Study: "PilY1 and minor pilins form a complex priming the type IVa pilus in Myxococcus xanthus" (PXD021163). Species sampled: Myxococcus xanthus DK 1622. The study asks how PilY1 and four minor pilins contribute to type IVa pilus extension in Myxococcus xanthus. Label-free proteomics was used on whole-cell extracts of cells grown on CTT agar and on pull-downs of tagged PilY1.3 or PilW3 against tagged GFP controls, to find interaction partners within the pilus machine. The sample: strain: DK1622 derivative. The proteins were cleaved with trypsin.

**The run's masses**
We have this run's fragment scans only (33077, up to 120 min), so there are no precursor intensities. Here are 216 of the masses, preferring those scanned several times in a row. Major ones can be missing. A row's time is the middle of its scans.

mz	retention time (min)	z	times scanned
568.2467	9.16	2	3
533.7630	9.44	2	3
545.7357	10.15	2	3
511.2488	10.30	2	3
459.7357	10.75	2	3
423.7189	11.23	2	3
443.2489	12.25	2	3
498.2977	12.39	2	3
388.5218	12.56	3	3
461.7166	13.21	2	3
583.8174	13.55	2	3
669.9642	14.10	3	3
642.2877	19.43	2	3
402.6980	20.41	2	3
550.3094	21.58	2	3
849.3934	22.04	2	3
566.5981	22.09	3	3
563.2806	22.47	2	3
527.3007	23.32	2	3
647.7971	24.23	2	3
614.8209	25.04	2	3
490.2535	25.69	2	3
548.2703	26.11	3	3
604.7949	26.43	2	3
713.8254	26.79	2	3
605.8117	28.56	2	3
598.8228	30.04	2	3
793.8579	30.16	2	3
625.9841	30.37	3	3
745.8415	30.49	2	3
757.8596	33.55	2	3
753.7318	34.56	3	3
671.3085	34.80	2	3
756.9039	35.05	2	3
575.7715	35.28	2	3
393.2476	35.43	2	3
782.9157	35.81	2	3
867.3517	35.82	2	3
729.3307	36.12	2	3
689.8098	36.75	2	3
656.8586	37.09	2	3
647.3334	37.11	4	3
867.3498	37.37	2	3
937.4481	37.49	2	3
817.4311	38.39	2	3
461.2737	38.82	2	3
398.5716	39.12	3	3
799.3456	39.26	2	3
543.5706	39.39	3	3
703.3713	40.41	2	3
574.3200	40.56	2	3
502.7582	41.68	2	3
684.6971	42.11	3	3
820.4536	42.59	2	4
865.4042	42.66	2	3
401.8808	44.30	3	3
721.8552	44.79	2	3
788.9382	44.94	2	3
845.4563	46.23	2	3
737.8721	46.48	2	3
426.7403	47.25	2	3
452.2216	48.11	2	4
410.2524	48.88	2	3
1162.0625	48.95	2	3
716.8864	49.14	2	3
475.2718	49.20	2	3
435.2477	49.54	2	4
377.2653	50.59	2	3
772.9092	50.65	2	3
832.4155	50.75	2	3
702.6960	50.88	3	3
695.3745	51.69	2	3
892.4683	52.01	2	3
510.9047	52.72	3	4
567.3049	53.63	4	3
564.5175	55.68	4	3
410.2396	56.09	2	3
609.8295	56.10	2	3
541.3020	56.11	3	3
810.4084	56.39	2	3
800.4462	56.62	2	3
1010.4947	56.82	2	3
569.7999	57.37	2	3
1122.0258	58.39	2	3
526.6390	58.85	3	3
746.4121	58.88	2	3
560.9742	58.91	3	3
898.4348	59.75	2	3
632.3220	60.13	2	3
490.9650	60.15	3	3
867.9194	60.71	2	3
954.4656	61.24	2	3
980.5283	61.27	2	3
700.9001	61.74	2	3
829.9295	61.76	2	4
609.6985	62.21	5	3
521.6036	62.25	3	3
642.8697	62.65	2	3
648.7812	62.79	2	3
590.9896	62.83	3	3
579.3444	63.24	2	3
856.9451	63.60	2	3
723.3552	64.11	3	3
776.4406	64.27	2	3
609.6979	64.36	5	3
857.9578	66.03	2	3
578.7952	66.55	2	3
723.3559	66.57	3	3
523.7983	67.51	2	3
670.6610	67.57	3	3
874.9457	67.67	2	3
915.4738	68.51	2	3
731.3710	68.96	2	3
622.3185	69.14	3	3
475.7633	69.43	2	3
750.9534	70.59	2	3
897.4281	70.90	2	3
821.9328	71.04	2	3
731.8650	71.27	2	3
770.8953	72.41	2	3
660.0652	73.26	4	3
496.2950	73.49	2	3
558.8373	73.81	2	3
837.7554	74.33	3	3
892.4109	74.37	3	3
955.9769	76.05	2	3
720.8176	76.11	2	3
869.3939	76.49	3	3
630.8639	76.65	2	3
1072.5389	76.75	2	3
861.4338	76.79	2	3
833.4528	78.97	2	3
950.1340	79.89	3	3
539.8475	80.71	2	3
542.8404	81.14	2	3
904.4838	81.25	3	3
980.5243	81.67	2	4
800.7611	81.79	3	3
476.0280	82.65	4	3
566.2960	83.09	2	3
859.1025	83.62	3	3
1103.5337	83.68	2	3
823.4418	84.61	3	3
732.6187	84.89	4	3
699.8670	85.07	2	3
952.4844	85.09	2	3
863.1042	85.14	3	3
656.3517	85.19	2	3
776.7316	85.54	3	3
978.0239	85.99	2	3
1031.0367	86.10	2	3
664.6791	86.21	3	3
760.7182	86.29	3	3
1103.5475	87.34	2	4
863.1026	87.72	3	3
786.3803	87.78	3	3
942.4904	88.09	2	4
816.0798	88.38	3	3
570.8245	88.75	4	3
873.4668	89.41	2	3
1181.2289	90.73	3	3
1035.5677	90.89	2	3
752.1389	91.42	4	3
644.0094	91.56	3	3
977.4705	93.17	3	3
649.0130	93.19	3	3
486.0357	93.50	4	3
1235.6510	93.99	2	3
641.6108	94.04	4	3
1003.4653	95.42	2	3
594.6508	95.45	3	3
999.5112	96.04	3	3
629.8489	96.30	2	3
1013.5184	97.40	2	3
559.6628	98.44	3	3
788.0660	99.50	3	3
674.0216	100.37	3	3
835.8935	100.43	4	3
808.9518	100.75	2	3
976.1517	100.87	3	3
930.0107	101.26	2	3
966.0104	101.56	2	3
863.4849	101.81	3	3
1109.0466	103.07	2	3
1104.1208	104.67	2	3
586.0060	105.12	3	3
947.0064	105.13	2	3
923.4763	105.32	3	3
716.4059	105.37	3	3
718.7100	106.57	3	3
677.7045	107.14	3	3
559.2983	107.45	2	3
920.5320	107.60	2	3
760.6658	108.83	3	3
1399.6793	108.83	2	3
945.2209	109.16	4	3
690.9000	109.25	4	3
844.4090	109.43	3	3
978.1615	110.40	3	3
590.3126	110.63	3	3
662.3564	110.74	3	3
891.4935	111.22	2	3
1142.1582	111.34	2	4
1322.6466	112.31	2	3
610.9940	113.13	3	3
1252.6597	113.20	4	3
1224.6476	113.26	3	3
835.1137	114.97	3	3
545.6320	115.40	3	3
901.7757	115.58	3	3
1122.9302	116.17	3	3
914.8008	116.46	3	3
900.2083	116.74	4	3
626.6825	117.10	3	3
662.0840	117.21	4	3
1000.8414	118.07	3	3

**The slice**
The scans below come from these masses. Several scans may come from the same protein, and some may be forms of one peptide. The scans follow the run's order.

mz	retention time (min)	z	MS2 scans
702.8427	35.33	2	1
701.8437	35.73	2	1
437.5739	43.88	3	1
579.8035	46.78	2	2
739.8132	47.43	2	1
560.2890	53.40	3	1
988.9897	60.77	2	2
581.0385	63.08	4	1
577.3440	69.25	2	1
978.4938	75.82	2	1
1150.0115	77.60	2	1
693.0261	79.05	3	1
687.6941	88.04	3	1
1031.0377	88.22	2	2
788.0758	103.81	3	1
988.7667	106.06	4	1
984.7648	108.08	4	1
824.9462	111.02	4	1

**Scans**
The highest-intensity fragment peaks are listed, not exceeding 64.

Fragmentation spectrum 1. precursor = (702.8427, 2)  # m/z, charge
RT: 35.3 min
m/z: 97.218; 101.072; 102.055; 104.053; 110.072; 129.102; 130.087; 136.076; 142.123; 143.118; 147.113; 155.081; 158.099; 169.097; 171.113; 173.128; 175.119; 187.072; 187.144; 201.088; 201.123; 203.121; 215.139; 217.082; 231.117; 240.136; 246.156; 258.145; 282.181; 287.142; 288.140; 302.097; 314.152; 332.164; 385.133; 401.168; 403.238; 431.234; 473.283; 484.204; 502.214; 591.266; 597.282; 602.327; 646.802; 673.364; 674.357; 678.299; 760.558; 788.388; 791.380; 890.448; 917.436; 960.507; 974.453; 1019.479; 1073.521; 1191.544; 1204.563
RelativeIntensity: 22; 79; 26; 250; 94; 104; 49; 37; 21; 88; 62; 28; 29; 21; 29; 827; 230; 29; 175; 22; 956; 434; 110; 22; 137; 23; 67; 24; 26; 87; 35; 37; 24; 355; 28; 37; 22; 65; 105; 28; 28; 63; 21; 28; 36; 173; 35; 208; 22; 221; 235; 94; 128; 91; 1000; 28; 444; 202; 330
Annotated peaks: 175.12 [y1 +R]; 246.16 [y2 +A]; 473.28 [y4 +QV]; 602.33 [y5 +E]; 673.36 [y6 +A]; 788.39 [y7 +D]; 917.44 [y8 +E]; 974.45 [y9 +G]; 1073.52 [y10 +V]; 1204.56 [y11 +M]; 201.12 [b2 +TV]; 332.16 [b3 +M]; 431.23 [b4 +V]; 314.15 [b3-H2O]; 173.13 [a2]; 403.24 [a4]; 143.12 [int(VA-CO)]; 171.11 [int(VA)]; 187.07 [int(GE)]; 201.09 [int(AE)]; 203.12 [int(VM-CO)]; 231.12 [int(VM)]; 288.14 [int(MVG)]; 302.10 [int(GED)]; 401.17 [int(VGED)]; 101.07 [Q immonium]; 102.06 [E immonium]; 104.05 [M immonium]
Best hit: TVMVGEDAEQVAR
Certainty: 99%
Source protein: Serine/threonine protein kinase Pkn7 (pkn7, Q1D8A2)
Apparently also in the isolation window: ITDGEVLSC(+57.02)AANR (2+), giving 215.14 [b2]; 591.27 [y5]; 678.30 [y6]; 791.38 [y7]; 890.45 [y8]; 1191.54 [y11]

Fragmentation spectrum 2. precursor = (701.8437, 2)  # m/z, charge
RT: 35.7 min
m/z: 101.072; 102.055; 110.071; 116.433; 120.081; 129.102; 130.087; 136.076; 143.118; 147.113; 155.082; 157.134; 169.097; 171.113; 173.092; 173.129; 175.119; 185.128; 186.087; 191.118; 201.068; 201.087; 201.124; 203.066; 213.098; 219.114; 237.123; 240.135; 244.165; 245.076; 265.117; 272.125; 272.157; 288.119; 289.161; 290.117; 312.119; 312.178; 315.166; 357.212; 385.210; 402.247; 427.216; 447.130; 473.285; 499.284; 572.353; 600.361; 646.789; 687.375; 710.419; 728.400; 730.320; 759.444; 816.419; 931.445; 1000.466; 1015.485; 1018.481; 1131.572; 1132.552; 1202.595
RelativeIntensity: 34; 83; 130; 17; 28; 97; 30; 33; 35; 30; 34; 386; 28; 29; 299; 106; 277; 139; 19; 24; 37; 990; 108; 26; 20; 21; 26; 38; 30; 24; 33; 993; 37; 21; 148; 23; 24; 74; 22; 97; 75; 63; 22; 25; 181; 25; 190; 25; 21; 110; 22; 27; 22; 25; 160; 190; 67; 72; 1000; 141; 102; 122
Annotated peaks: 175.12 [y1 +R]; 289.16 [y2 +N]; 402.25 [y3 +I]; 473.29 [y4 +A]; 572.35 [y5 +V]; 687.38 [y6 +D]; 816.42 [y7 +E]; 931.45 [y8 +D]; 1018.48 [y9 +S]; 1131.57 [y10 +I]; 1202.60 [y11 +A]; 201.09 [b2 +AE]; 272.13 [b3 +A]; 385.21 [b4 +I]; 1000.47 [y9-H2O]; 173.09 [a2]; 357.21 [a4]; 143.12 [int(VA-CO)]; 157.13 [int(AI-CO)]; 171.11 [int(VA)]; 173.13 [int(IS-CO)]; 185.13 [int(AI)]; 201.12 [int(IS)]; 203.07 [int(SD)]; 245.08 [int(DE)]; 102.06 [E immonium]
Best hit: AEAISDEDVAINR
Certainty: 99%
Source protein: Methylthioribose-1-phosphate isomerase (mtnA, Q1CYL4)

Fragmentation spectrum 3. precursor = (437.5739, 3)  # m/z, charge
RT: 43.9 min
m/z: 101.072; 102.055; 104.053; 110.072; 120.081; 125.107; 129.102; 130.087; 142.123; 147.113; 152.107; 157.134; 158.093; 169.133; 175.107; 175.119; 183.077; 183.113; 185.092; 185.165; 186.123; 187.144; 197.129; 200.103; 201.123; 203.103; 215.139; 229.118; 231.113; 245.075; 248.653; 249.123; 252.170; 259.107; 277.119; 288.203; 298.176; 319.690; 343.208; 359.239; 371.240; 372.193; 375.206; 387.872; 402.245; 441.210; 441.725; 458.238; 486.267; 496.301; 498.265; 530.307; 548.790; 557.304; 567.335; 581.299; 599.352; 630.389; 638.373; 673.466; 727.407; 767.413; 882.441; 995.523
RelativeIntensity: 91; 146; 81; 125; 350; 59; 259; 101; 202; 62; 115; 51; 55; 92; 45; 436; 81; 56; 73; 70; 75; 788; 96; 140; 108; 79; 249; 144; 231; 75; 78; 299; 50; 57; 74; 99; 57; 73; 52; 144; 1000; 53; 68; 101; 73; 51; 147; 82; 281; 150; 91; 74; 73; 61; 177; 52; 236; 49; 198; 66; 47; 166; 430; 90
Annotated peaks: 175.12 [y1 +R]; 288.20 [y2 +I]; 359.24 [y3 +A]; 496.30 [y4 +H]; 248.65 [y4 2+]; 567.34 [y5 +A]; 638.37 [y6 +A]; 319.69 [y6 2+]; 767.41 [y7 +E]; 882.44 [y8 +D]; 441.73 [y8 2+]; 995.52 [y9 +L]; 498.27 [y9 2+]; 548.79 [y10 2+ +T]; 215.14 [b2 +LT]; 158.09 [y1-NH3]; 375.21 [y7-H2O 2+]; 197.13 [b2-H2O]; 298.18 [b3-H2O]; 187.14 [a2]; 175.11 [int(TT-CO)]; 185.09 [int(TT-H2O)]; 201.12 [int(LD-CO)]; 203.10 [int(TT)]; 229.12 [int(LD)]; 245.08 [int(DE)]; 102.06 [E immonium]; 110.07 [H immonium]
Best hit: LTTLDEAAHAIR
Certainty: 99%
Source protein: Methylthioribose-1-phosphate isomerase (mtnA, Q1CYL4)

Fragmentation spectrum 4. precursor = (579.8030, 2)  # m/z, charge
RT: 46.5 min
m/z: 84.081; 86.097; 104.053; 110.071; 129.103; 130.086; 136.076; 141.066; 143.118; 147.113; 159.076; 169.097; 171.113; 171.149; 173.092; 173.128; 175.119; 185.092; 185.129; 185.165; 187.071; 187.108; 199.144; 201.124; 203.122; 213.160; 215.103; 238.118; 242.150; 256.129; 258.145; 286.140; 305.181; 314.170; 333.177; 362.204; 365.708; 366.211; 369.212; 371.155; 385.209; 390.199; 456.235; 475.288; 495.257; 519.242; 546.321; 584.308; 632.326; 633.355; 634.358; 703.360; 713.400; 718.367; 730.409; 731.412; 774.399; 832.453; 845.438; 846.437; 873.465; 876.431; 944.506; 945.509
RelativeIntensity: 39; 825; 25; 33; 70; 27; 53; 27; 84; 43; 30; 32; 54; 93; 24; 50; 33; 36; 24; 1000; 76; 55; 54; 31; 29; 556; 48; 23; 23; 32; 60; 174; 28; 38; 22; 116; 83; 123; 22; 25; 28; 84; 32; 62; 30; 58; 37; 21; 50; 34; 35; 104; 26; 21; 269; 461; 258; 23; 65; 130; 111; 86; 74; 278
Annotated peaks: 147.11 [y1 +K]; 333.18 [y3 +GE]; 390.20 [y4 +G]; 519.24 [y5 +E]; 632.33 [y6 +L]; 703.36 [y7 +A]; 774.40 [y8 +A]; 873.47 [y9 +V]; 187.07 [b2 +AD]; 286.14 [b3 +V]; 385.21 [b4 +V]; 129.10 [y1-H2O]; 130.09 [y1-NH3]; 159.08 [a2]; 258.15 [a3]; 242.15 [int(VAA)]; 314.17 [int(DVV)]; 84.08 [K-NH3 immonium]; 86.10 [L/I immonium]
Best hit: ADVVAALEGGEK
Certainty: 99%
Source protein: Dihydrolipoamide acetyltransferase component of pyruvate dehydrogenase complex (MXAN_4217, Q1D4N1)
Apparently also in the isolation window: LVVDPSAIGSAK (2+), giving 213.16 [b2]; 305.18 [y3]; 362.20 [y4]; 475.29 [y5]; 546.32 [y6]; 633.36 [y7]; 730.41 [y8]; 845.44 [y9]; 944.51 [y10]

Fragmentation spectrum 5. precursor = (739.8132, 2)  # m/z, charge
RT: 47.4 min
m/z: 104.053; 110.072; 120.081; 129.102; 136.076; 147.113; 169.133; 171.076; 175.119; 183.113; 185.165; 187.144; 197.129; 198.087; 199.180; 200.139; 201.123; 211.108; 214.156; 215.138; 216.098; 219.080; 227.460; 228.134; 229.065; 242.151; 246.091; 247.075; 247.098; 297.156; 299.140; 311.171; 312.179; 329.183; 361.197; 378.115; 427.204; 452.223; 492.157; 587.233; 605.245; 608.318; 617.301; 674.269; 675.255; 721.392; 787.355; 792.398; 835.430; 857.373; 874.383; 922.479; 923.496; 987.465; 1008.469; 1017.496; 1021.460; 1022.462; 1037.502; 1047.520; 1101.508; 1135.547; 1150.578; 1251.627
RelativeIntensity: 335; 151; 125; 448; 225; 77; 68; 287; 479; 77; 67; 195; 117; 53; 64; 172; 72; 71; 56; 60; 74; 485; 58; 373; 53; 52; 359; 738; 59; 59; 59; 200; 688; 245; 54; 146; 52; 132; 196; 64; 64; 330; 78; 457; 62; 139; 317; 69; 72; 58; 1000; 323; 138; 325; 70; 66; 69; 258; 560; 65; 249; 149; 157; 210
Annotated peaks: 175.12 [y1 +R]; 312.18 [y2 +H]; 427.20 [y3 +D]; 587.23 [y4 +C(+57.02)]; 674.27 [y5 +S]; 787.36 [y6 +L]; 874.38 [y7 +S]; 987.47 [y8 +L]; 1101.51 [y9 +N]; 247.08 [b2 +DM]; 378.12 [b3 +M]; 492.16 [b4 +N]; 605.25 [b5 +L]; 229.07 [b2-H2O]; 675.26 [b6-NH3]; 219.08 [a2]; 183.11 [int(LS-H2O)]; 200.14 [int(NL-CO)]; 201.12 [int(LS)]; 228.13 [int(NL)]; 246.09 [int(MN)]; 104.05 [M immonium]; 110.07 [H immonium]
Best hit: DMMNLSLSC(+57.02)DHR
Certainty: 99%
Source protein: Dihydrolipoamide acetyltransferase component of pyruvate dehydrogenase complex (MXAN_4217, Q1D4N1)

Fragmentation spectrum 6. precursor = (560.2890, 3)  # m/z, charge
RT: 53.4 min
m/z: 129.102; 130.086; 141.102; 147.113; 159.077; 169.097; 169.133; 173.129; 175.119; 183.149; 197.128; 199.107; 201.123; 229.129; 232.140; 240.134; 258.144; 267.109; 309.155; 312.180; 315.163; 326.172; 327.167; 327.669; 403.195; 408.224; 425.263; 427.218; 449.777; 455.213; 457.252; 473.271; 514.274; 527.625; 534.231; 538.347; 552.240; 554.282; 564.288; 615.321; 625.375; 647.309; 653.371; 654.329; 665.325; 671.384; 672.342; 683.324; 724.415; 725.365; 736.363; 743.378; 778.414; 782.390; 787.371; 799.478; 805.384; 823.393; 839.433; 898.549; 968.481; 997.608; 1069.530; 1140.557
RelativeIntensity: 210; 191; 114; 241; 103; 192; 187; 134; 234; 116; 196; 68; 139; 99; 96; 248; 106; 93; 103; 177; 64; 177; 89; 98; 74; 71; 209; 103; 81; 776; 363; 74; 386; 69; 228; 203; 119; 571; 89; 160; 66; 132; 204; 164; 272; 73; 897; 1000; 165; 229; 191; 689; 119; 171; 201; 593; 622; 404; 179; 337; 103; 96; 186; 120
Annotated peaks: 175.12 [y1 +R]; 232.14 [y2 +G]; 457.25 [y4 +PQ]; 229.13 [y4 2+]; 514.27 [y5 +G]; 615.32 [y6 +T]; 672.34 [y7 +G]; 743.38 [y8 +A]; 267.11 [b2 +EH]; 552.24 [b5 +GLD]; 665.33 [b6 +L]; 736.36 [b7 +A]; 823.39 [b8 +S]; 654.33 [y7-H2O]; 327.67 [y7-H2O 2+]; 725.37 [y8-H2O]; 839.43 [y9-NH3]; 534.23 [b5-H2O]; 647.31 [b6-H2O]; 805.38 [b8-H2O]; 403.20 [b8-H2O 2+]; 554.28 [prec-H2O 3+]; 159.08 [int(AS)]; 173.13 [int(SI-CO)]; 201.12 [int(SI)]
Best hit: EHGLDLASIAGTGPQGR
Certainty: 99%
Source protein: Dihydrolipoamide acetyltransferase component of pyruvate dehydrogenase complex (MXAN_4217, Q1D4N1)

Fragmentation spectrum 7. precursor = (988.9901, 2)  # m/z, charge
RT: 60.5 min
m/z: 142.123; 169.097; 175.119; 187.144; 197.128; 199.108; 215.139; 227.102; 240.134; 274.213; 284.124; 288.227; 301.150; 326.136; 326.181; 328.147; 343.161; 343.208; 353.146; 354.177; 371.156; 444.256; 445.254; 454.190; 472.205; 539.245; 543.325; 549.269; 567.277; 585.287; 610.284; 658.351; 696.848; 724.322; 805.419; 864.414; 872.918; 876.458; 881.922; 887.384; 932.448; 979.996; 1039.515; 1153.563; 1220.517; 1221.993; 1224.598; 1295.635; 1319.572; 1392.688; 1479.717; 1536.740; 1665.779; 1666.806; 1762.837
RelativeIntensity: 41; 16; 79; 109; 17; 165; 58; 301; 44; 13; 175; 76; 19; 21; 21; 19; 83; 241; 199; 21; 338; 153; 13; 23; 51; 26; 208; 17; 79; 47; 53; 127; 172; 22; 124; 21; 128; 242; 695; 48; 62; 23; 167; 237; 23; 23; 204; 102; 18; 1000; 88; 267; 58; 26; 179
Annotated peaks: 175.12 [y1 +R]; 343.21 [y3 +PA]; 444.26 [y4 +T]; 543.33 [y5 +V]; 658.35 [y6 +D]; 805.42 [y7 +F]; 876.46 [y8 +A]; 1039.52 [y9 +Y]; 1153.56 [y10 +N]; 1224.60 [y11 +A]; 1295.64 [y12 +A]; 1392.69 [y13 +P]; 696.85 [y13 2+]; 1479.72 [y14 +S]; 1536.74 [y15 +G]; 1665.78 [y16 +E]; 1762.84 [y17 +P]; 881.92 [y17 2+]; 932.45 [y18 2+ +T]; 215.14 [b2 +IT]; 585.29 [b6]; 326.18 [y3-NH3]; 872.92 [y17-H2O 2+]; 197.13 [b2-H2O]; 567.28 [b6-H2O]; 187.14 [a2]; 169.10 [int(PA)]; 199.11 [int(TP)]; 227.10 [int(PE)]; 240.13 [int(PAA)]; 284.12 [int(PEG)]; 328.15 [int(TPE)]; 354.18 [int(PAAN)]; 371.16 [int(PEGS)]; 539.25 [int(PEGSPA)]
Best hit: ITPEGSPAANYAFDVTPAR
Certainty: 99%
Source protein: Methylthioribose-1-phosphate isomerase (mtnA, Q1CYL4)

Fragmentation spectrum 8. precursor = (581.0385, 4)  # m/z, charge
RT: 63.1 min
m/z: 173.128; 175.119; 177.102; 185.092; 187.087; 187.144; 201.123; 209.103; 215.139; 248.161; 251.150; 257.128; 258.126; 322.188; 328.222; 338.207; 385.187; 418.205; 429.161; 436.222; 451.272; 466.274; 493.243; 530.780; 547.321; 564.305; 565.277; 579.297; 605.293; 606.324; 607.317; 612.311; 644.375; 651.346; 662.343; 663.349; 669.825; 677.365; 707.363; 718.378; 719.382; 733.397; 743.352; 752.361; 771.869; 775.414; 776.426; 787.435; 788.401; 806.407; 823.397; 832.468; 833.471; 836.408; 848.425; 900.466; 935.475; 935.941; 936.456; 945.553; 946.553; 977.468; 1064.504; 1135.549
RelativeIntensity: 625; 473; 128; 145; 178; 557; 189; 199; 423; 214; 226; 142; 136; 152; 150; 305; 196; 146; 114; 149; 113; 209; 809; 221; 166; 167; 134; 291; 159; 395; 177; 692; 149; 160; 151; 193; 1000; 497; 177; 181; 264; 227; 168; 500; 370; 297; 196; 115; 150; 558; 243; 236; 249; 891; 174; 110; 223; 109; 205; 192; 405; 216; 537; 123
Annotated peaks: 175.12 [y1 +R]; 418.21 [y4 +AGD]; 565.28 [y5 +F]; 775.41 [y7 +PI]; 530.78 [y9 2+ +ER]; 612.31 [y10 2+ +Y]; 669.83 [y11 2+ +D]; 743.35 [y12 2+ +F]; 771.87 [y13 2+ +G]; 935.94 [y16 2+ +AEQ]; 201.12 [b2 +SL]; 651.35 [b6]; 173.13 [a2]; 322.19 [int(LHA)]
Best hit: SLLHAEQGFDYERPIFAGDR
Certainty: 99%
Source protein: MaoC domain protein (MXAN_4673, Q1D3D4)
Apparently also in the isolation window: AWAHIQEVEALGGMTK (3+), giving 248.16 [y2]; 258.13 [b2]; 436.22 [y4]; 493.24 [y5]; 606.32 [y6]; 677.37 [y7]; 707.36 [b6]; 806.41 [y8]; 836.41 [b7]; 935.48 [b8]; 1135.55 [b10]

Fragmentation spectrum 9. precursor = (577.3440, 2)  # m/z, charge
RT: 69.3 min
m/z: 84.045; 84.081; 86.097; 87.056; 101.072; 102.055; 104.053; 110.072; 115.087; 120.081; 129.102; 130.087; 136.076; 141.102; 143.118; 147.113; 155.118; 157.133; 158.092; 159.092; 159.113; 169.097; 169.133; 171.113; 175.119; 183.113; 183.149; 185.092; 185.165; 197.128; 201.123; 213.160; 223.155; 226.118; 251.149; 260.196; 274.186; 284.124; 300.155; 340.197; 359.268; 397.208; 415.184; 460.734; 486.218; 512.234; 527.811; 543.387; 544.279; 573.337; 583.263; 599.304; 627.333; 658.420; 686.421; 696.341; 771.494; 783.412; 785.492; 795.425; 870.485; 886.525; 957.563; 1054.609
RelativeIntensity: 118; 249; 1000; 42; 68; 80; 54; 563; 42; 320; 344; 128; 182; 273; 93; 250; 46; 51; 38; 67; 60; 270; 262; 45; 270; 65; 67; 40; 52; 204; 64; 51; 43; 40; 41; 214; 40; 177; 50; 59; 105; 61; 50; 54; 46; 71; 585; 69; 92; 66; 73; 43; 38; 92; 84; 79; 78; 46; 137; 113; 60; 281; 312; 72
Annotated peaks: 147.11 [y1 +K]; 260.20 [y2 +L]; 359.27 [y3 +V]; 543.39 [y5 +AI]; 658.42 [y6 +D]; 771.49 [y7 +L]; 886.53 [y8 +D]; 957.56 [y9 +A]; 1054.61 [y10 +P]; 527.81 [y10 2+]; 197.13 [b2 +VP]; 795.43 [b8]; 129.10 [y1-H2O]; 130.09 [y1-NH3]; 169.13 [a2]; 141.10 [int(PA-CO)]; 169.10 [int(PA)]; 185.17 [int(IV-CO)]; 213.16 [int(IV)]; 284.12 [int(PAD)]; 300.16 [int(ADL)]; 397.21 [int(PADL)]; 415.18 [int(ADLD)]; 512.23 [int(PADLD)]; 84.08 [K-NH3 immonium]; 86.10 [L/I immonium]
Best hit: VPADLDAIVLK
Certainty: 99%
Source protein: Serine/threonine protein kinase Pkn7 (pkn7, Q1D8A2)

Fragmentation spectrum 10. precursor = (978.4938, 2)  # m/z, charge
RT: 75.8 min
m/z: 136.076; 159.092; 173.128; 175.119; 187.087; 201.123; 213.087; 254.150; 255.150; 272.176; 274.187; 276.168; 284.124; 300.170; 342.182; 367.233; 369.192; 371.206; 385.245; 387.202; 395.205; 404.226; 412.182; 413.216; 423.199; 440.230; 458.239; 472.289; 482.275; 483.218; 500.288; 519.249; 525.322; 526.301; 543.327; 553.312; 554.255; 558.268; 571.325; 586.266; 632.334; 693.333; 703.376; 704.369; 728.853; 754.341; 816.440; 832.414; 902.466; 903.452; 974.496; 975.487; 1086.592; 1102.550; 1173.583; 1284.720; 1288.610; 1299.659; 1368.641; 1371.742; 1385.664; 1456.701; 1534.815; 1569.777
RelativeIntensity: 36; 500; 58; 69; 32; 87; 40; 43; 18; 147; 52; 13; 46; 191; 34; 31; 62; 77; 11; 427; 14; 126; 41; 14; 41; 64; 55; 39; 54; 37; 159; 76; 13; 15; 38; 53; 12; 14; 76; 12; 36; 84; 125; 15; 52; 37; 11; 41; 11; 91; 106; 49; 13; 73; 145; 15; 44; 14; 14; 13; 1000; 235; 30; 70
Annotated peaks: 175.12 [y1 +R]; 276.17 [y2 +T]; 404.23 [y3 +Q]; 519.25 [y4 +D]; 632.33 [y5 +I]; 703.38 [y6 +A]; 832.41 [y7 +E]; 903.45 [y8 +A]; 974.50 [y9 +A]; 1102.55 [y10 +Q]; 1173.58 [y11 +A]; 1288.61 [y12 +D]; 1385.66 [y13 +P]; 693.33 [y13 2+]; 1456.70 [y14 +A]; 728.85 [y14 2+]; 1569.78 [y15 +L]; 201.12 [b2 +SI]; 387.20 [b3 +W]; 500.29 [b4 +L]; 571.33 [b5 +A]; 1368.64 [y13-NH3]; 369.19 [b3-H2O]; 482.28 [b4-H2O]; 553.31 [b5-H2O]; 173.13 [a2]; 472.29 [a4]; 543.33 [a5]; 213.09 [int(PD)]; 272.18 [int(IW-CO)]; 284.12 [int(APD)]; 300.17 [int(IW)]; 371.21 [int(WLA)]; 412.18 [int(PDAQ)]; 483.22 [int(PDAQA)]; 554.26 [int(PDAQAA)]; 159.09 [W immonium]
Best hit: SIWLAPDAQAAEAIDQTR
Certainty: 99%
Source protein: Methylthioribose-1-phosphate isomerase (mtnA, Q1CYL4)

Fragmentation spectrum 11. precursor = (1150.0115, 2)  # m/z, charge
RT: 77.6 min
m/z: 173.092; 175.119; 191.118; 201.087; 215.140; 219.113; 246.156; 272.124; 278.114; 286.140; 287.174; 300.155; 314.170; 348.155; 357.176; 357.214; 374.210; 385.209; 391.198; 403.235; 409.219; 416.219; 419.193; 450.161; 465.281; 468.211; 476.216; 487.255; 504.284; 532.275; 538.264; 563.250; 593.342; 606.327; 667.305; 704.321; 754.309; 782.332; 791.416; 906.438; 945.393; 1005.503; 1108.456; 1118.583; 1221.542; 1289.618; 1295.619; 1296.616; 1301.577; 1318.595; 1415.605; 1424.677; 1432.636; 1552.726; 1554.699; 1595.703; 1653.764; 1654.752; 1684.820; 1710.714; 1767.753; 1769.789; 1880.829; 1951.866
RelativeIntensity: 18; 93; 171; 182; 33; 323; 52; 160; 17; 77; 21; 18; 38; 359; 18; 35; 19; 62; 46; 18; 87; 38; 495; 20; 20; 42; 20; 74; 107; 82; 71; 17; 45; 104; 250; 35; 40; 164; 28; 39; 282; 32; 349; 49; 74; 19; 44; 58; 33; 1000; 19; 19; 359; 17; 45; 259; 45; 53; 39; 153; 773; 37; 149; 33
Annotated peaks: 175.12 [y1 +R]; 246.16 [y2 +A]; 409.22 [y3 +Y]; 538.26 [y4 +E]; 667.31 [y5 +E]; 782.33 [y6 +D]; 945.39 [y7 +Y]; 1108.46 [y8 +Y]; 1221.54 [y9 +I]; 1318.60 [y10 +P]; 1432.64 [y11 +N]; 1595.70 [y12 +Y]; 1710.71 [y13 +D]; 1767.75 [y14 +G]; 1880.83 [y15 +I]; 1951.87 [y16 +A]; 219.11 [b2 +FA]; 348.16 [b3 +E]; 419.19 [b4 +A]; 532.28 [b5 +I]; 704.32 [b7 +GD]; 1301.58 [y10-NH3]; 1415.61 [y11-NH3]; 191.12 [a2]; 391.20 [a4]; 504.28 [a5]; 173.09 [int(AE-CO)]; 201.09 [int(AE)]; 272.12 [int(AEA)]; 278.11 [int(YN)]; 286.14 [int(IGD)]; 314.17 [int(EAI)]; 357.18 [int(AIGD)]; 374.21 [int(PIY)]; 385.21 [int(AEAI)]; 450.16 [int(GDYN)]
Best hit: FAEAIGDYNPIYYDEEYAR
Certainty: 99%
Source protein: MaoC domain protein (MXAN_4673, Q1D3D4)

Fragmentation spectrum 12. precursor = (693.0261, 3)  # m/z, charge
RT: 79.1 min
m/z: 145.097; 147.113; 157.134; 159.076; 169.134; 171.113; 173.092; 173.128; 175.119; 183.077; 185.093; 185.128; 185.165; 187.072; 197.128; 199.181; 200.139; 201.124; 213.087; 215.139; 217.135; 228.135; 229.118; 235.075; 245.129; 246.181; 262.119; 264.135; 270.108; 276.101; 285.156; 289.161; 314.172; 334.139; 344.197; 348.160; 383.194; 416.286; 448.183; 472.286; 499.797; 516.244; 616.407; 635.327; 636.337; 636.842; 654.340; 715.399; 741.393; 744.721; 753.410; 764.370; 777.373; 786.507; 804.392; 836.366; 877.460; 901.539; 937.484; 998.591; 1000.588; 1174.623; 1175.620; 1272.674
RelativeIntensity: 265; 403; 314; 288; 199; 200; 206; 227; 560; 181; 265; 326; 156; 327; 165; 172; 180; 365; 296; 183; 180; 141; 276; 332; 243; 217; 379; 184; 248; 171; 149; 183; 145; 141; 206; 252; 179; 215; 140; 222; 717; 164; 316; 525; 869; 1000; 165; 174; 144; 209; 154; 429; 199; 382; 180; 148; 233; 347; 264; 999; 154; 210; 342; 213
Annotated peaks: 147.11 [y1 +K]; 246.18 [y2 +V]; 173.13 [y3 2+ +V]; 416.29 [y4 +A]; 616.41 [y6 +TV]; 786.51 [y8 +GL]; 901.54 [y9 +D]; 998.59 [y10 +P]; 499.80 [y10 2+]; 187.07 [b2 +GE]; 334.14 [b3 +F]; 448.18 [b4 +N]; 836.37 [b8]; 937.48 [y19-NH3 2+]; 159.08 [a2]; 270.11 [int(PDG)]; 276.10 [int(GM(+15.99)A)]; 285.16 [int(NIG)]; 383.19 [int(PDGL)]
Best hit: GEFNIGM(+15.99)AAATPDGLTVAVVK
Certainty: 98%
Source protein: Dihydrolipoamide acetyltransferase component of pyruvate dehydrogenase complex (MXAN_4217, Q1D4N1)

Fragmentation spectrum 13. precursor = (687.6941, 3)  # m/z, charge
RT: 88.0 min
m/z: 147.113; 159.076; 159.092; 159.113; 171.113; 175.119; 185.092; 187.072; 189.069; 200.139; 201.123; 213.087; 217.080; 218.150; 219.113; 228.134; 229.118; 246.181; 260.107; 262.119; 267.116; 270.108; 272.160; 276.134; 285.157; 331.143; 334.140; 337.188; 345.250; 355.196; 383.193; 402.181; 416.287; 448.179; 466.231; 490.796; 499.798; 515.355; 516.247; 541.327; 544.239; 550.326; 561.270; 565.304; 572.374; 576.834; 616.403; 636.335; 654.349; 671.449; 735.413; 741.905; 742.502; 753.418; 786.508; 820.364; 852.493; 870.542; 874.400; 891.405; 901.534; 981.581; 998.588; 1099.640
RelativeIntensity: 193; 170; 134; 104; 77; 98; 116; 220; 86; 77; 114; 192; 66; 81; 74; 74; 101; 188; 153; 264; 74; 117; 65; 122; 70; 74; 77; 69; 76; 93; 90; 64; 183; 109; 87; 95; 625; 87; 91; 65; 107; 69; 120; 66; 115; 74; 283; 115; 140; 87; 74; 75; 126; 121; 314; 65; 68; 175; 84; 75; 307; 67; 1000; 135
Compared with scan 12, the neutral mass is about 16.00 Da lighter. Shared peaks include scan 12's y1, y2, y4, y6, y8, y9, y10 and y10 2+. Moved by the same mass: that scan's b8 to 820.36.
Annotated peaks: 147.11 [y1 +K]; 246.18 [y2 +V]; 345.25 [y3 +V]; 416.29 [y4 +A]; 515.36 [y5 +V]; 616.40 [y6 +T]; 786.51 [y8 +GL]; 901.53 [y9 +D]; 998.59 [y10 +P]; 499.80 [y10 2+]; 1099.64 [y11 +T]; 550.33 [y11 2+]; 187.07 [b2 +GE]; 334.14 [b3 +F]; 448.18 [b4 +N]; 561.27 [b5 +I]; 820.36 [b8 +GMA]; 891.41 [b9 +A]; 490.80 [y10-H2O 2+]; 576.83 [y12-H2O 2+]; 741.91 [y16-H2O 2+]; 544.24 [b5-NH3]; 159.08 [a2]; 171.11 [int(IG)]; 185.09 [int(PD-CO)]; 189.07 [int(GM)]; 200.14 [int(NI-CO)]; 201.12 [int(TV)]; 213.09 [int(PD)]; 228.13 [int(NI)]; 260.11 [int(GMA)]; 262.12 [int(FN)]; 270.11 [int(PDG)]; 272.16 [int(GLT)]; 285.16 [int(NIG)]; 331.14 [int(GMAA)]; 383.19 [int(PDGL)]
Best hit: GEFNIGMAAATPDGLTVAVVK
Certainty: 99%
Source protein: Dihydrolipoamide acetyltransferase component of pyruvate dehydrogenase complex (MXAN_4217, Q1D4N1)

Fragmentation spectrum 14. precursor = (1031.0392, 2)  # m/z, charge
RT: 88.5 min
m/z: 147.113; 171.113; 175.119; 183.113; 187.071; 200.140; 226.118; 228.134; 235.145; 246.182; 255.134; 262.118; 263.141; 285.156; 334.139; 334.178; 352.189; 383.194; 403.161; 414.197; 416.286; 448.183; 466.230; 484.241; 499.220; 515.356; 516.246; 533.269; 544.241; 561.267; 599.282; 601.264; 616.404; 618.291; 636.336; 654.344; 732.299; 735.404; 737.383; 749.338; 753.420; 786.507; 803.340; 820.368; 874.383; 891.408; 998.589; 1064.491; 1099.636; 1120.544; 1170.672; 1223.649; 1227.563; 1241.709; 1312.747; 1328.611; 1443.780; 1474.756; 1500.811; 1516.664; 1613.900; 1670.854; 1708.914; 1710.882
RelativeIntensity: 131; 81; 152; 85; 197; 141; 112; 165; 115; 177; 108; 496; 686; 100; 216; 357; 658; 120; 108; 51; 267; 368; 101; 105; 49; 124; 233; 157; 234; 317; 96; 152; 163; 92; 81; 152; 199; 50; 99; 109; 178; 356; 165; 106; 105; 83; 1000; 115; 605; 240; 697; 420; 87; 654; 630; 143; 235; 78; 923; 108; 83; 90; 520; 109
The same neutral mass as scan 13, at another charge and at about the same time. The peaks in common include scan 13's y1, y2, y4, y5, y6, y8, y10 and y11.
Annotated peaks: 147.11 [y1 +K]; 246.18 [y2 +V]; 416.29 [y4 +AV]; 515.36 [y5 +V]; 616.40 [y6 +T]; 786.51 [y8 +GL]; 998.59 [y10 +PD]; 1099.64 [y11 +T]; 1170.67 [y12 +A]; 1241.71 [y13 +A]; 1312.75 [y14 +A]; 1443.78 [y15 +M]; 1500.81 [y16 +G]; 1613.90 [y17 +I]; 187.07 [b2 +GE]; 334.14 [b3 +F]; 448.18 [b4 +N]; 561.27 [b5 +I]; 618.29 [b6 +G]; 820.37 [b8 +MA]; 891.41 [b9 +A]; 544.24 [b5-NH3]; 601.26 [b6-NH3]; 732.30 [b7-NH3]; 803.34 [b8-NH3]; 874.38 [b9-NH3]; 533.27 [a5]; 171.11 [int(IG)]; 200.14 [int(NI-CO)]; 228.13 [int(NI)]; 262.12 [int(FN)]; 285.16 [int(NIG)]; 383.19 [int(PDGL)]; 484.24 [int(PDGLT)]
Best hit: GEFNIGMAAATPDGLTVAVVK
Certainty: 99%
Source protein: Dihydrolipoamide acetyltransferase component of pyruvate dehydrogenase complex (MXAN_4217, Q1D4N1)

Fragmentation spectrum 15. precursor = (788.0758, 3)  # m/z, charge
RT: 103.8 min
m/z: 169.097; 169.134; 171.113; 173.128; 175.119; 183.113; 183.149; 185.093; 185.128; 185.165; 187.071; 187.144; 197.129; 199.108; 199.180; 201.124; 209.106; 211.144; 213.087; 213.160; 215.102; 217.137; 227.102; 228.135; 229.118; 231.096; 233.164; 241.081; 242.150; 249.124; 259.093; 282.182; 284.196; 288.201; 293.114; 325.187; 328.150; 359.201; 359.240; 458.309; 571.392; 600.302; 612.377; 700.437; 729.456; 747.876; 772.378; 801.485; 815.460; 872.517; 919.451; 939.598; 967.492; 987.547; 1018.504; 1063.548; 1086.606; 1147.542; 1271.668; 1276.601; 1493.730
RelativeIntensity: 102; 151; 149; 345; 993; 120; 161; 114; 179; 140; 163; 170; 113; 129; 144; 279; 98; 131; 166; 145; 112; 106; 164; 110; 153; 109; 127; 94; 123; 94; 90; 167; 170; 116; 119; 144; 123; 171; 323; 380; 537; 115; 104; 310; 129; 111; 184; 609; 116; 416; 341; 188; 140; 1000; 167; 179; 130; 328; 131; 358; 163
Annotated peaks: 175.12 [y1 +R]; 288.20 [y2 +L]; 359.24 [y3 +A]; 458.31 [y4 +V]; 571.39 [y5 +L]; 700.44 [y6 +E]; 801.49 [y7 +T]; 872.52 [y8 +A]; 987.55 [y9 +D]; 1086.61 [y10 +V]; 249.12 [b2 +FT]; 772.38 [b7]; 919.45 [b8 +F]; 1018.50 [b9 +V]; 1147.54 [b10 +E]; 1276.60 [b11 +E]; 169.10 [int(AP)]; 171.11 [int(VA)]; 185.13 [int(AL)]; 185.17 [int(LV-CO)]; 187.07 [int(DA)]; 201.12 [int(VE-CO)]; 213.09 [int(TE-H2O)]; 213.16 [int(LV)]; 215.10 [int(VD)]; 229.12 [int(VE)]; 231.10 [int(TE)]; 241.08 [int(EE-H2O)]; 259.09 [int(EE)]; 284.20 [int(LVA)]
Best hit: FTAPHFAFVEEVDATELVALR
Certainty: 99%
Source protein: Dihydrolipoamide acetyltransferase component of pyruvate dehydrogenase complex (MXAN_4217, Q1D4N1)

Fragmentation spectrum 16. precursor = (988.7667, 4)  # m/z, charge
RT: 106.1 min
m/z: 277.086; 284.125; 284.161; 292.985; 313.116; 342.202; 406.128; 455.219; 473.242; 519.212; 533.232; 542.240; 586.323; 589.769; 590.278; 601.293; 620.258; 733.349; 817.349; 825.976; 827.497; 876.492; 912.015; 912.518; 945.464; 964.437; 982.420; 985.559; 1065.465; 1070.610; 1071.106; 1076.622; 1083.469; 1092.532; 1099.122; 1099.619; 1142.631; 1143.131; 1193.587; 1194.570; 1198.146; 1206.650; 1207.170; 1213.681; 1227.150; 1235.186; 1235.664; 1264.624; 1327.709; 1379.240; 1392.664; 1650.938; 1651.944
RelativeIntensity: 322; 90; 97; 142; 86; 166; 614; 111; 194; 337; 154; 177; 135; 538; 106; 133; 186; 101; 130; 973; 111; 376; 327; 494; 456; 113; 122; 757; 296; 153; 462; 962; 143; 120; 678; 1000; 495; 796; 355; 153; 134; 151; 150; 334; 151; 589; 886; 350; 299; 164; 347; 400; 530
Annotated peaks: 1076.62 [y10]; 1213.68 [y11 +H]; 1327.71 [y12 +N]; 1650.94 [y15 +PII]; 825.98 [y15 2+]; 876.49 [y16 2+ +T]; 912.02 [y17 2+ +A]; 985.56 [y18 2+ +F]; 1070.61 [y20 2+ +GL]; 1099.12 [y21 2+ +G]; 1142.63 [y22 2+ +S]; 1206.65 [y23 2+ +Q]; 1235.19 [y24 2+ +G]; 277.09 [b2 +M(+15.99)E]; 406.13 [b3 +E]; 519.21 [b4 +L]; 620.26 [b5 +T]; 982.42 [b9]; 1083.47 [b10 +T]; 1198.15 [y23-NH3 2+]; 817.35 [b8-H2O]; 1065.47 [b10-H2O]; 912.52 [y17 2+ isotope]; 1099.62 [y21 2+ isotope]; 1143.13 [y22 2+ isotope]; 1651.94 [y15 isotope]
Best hit: M(+15.99)EELTGGTFTISSLGQSGGLFATPIINHPEVGILGVHR
Certainty: 90%
Source protein: Dihydrolipoamide acetyltransferase component of pyruvate dehydrogenase complex (MXAN_4217, Q1D4N1)

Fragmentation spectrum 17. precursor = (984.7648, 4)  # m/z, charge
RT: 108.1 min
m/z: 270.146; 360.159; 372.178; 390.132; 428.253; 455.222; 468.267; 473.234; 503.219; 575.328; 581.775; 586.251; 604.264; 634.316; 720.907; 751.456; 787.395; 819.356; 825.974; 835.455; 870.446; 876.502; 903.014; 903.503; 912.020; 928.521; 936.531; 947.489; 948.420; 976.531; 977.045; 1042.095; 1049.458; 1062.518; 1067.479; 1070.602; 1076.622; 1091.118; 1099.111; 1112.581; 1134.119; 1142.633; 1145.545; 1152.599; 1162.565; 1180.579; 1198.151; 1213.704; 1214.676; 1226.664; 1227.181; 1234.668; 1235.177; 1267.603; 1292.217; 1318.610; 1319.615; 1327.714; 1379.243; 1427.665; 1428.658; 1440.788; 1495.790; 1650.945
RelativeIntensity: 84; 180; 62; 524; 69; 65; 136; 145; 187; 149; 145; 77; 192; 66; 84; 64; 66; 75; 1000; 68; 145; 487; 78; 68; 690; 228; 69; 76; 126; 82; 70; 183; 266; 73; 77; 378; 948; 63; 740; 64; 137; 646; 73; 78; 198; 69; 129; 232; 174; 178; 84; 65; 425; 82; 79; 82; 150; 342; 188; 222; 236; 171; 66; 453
Compared with scan 16, this peptide measures about 16.01 Da lighter. Recurring here: that scan's y15, y15 2+, y16 2+, y17 2+, y20 2+, y21 2+, y22 2+ and y24 2+. Moved by the same mass: scan 16's b5 to 604.26, b10 to 1067.48.
Annotated peaks: 468.27 [y4]; 751.46 [y7 +GIL]; 1076.62 [y10 +PEV]; 1327.71 [y12 +NH]; 1440.79 [y13 +I]; 720.91 [y13 2+]; 1650.95 [y15 +PI]; 825.97 [y15 2+]; 876.50 [y16 2+ +T]; 912.02 [y17 2+ +A]; 1042.10 [y19 2+ +LF]; 1070.60 [y20 2+ +G]; 1099.11 [y21 2+ +G]; 1142.63 [y22 2+ +S]; 1235.18 [y24 2+ +GQ]; 390.13 [b3 +MEE]; 503.22 [b4 +L]; 604.26 [b5 +T]; 819.36 [b8 +GGT]; 1067.48 [b10 +FT]; 1267.60 [b12 +IS]; 903.01 [y17-H2O 2+]; 903.50 [y17-NH3 2+]; 976.53 [y18-H2O 2+]; 977.05 [y18-NH3 2+]; 1134.12 [y22-NH3 2+]; 1198.15 [y23-NH3 2+]; 1226.66 [y24-NH3 2+]; 586.25 [b5-H2O]; 948.42 [b9-H2O]; 1049.46 [b10-H2O]; 1162.57 [b11-H2O]; 270.15 [int(ATP)]; 372.18 [int(EEL)]; 575.33 [int(PIINH)]
Best hit: MEELTGGTFTISSLGQSGGLFATPIINHPEVGILGVHR
Certainty: 99%
Source protein: Dihydrolipoamide acetyltransferase component of pyruvate dehydrogenase complex (MXAN_4217, Q1D4N1)

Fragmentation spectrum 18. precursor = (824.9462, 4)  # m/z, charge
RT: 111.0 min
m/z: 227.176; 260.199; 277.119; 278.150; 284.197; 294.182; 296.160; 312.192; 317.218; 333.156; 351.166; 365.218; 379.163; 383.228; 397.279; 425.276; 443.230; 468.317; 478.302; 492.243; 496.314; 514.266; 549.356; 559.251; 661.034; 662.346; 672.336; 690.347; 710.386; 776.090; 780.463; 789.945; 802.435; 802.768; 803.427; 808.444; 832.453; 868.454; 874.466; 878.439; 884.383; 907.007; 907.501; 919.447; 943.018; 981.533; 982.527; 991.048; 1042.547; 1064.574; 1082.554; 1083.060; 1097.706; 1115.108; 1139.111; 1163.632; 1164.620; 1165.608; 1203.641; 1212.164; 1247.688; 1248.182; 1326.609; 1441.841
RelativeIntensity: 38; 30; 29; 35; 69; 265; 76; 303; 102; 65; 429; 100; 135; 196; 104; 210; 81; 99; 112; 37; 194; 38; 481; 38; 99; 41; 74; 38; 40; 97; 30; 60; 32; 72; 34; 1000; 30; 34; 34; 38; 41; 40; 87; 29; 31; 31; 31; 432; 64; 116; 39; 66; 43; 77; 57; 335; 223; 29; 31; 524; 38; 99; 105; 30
Annotated peaks: 260.20 [y2 +IK]; 317.22 [y3 +G]; 1097.71 [y10]; 549.36 [y10 2+]; 1441.84 [y14]; 789.95 [y15 2+ +H]; 907.01 [y17 2+ +SF]; 991.05 [y19 2+ +PA]; 661.03 [y19 3+]; 1064.57 [y20 2+ +F]; 1115.11 [y21 2+ +T]; 1163.63 [y22 2+ +P]; 776.09 [y22 3+]; 1212.16 [y23 2+ +P]; 808.44 [y23 3+]; 1247.69 [y24 2+ +A]; 907.50 [y26 3+ +II]; 379.16 [b4]; 690.35 [b7 +PTI]; 803.43 [b8 +I]; 874.47 [b9 +A]; 982.53 [y19-NH3 2+]; 1203.64 [y23-NH3 2+]; 559.25 [b6-H2O]; 672.34 [b7-H2O]; 351.17 [a4]; 227.18 [int(II)]; 278.15 [int(PPT-H2O)]; 284.20 [int(LLG)]; 294.18 [int(PTI-H2O)]; 296.16 [int(PPT)]; 312.19 [int(PTI)]; 425.28 [int(PTII)]; 443.23 [int(PPTF)]; 496.31 [int(PTIIA)]; 514.27 [int(DLRE)]; 1248.18 [y24 2+ isotope]
Best hit: ASGYPTIIAPPTFPASFHSAADLRELLGVGIK
Certainty: 90%
Source protein: MaoC domain protein (MXAN_4673, Q1D3D4)

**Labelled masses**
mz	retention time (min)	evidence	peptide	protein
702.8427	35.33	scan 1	TVMVGEDAEQVAR	pkn7
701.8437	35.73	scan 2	AEAISDEDVAINR	mtnA
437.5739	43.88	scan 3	LTTLDEAAHAIR	mtnA
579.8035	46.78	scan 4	ADVVAALEGGEK	Dihydrolipoamide acetyltransferase component of pyruvate dehydrogenase complex (Q1D4N1)
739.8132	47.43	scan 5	DMMNLSLSC(+57.02)DHR	Dihydrolipoamide acetyltransferase component of pyruvate dehydrogenase complex (Q1D4N1)
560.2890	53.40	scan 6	EHGLDLASIAGTGPQGR	Dihydrolipoamide acetyltransferase component of pyruvate dehydrogenase complex (Q1D4N1)
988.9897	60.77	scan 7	ITPEGSPAANYAFDVTPAR	mtnA
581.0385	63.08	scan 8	SLLHAEQGFDYERPIFAGDR	MaoC domain protein (Q1D3D4)
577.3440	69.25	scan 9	VPADLDAIVLK	pkn7
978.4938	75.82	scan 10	SIWLAPDAQAAEAIDQTR	mtnA
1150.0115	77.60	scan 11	FAEAIGDYNPIYYDEEYAR	MaoC domain protein (Q1D3D4)
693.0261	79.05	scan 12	GEFNIGM(+15.99)AAATPDGLTVAVVK	Dihydrolipoamide acetyltransferase component of pyruvate dehydrogenase complex (Q1D4N1)
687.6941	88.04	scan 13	GEFNIGMAAATPDGLTVAVVK	Dihydrolipoamide acetyltransferase component of pyruvate dehydrogenase complex (Q1D4N1)
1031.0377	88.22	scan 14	GEFNIGMAAATPDGLTVAVVK	Dihydrolipoamide acetyltransferase component of pyruvate dehydrogenase complex (Q1D4N1)
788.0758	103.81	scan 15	FTAPHFAFVEEVDATELVALR	Dihydrolipoamide acetyltransferase component of pyruvate dehydrogenase complex (Q1D4N1)
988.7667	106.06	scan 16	M(+15.99)EELTGGTFTISSLGQSGGLFATPIINHPEVGILGVHR	Dihydrolipoamide acetyltransferase component of pyruvate dehydrogenase complex (Q1D4N1)
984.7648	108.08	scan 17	MEELTGGTFTISSLGQSGGLFATPIINHPEVGILGVHR	Dihydrolipoamide acetyltransferase component of pyruvate dehydrogenase complex (Q1D4N1)
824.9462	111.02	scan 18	ASGYPTIIAPPTFPASFHSAADLRELLGVGIK	MaoC domain protein (Q1D3D4)

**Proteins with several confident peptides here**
- Scans 1 and 9: 2 peptides of Serine/threonine protein kinase Pkn7 (pkn7, Q1D8A2). These scans cover residues 250-260 and 666-678 of its 779 residues.
- Scans 2, 3, 7 and 10: 4 peptides of Methylthioribose-1-phosphate isomerase (mtnA, Q1CYL4). These scans cover residues 10-27, 37-48, 123-135 and 319-337 of its 368 residues.
- Scans 4, 5, 6, 12, 13, 14, 15, 16 and 17: 6 peptides of Dihydrolipoamide acetyltransferase component of pyruvate dehydrogenase complex (MXAN_4217, Q1D4N1). These scans cover residues 128-144, 148-159, 204-224, 275-295, 323-360 and 376-387 of its 416 residues.
- Scans 8, 11 and 18: 3 peptides of MaoC domain protein (MXAN_4673, Q1D3D4). These scans cover residues 26-96 of its 149 residues.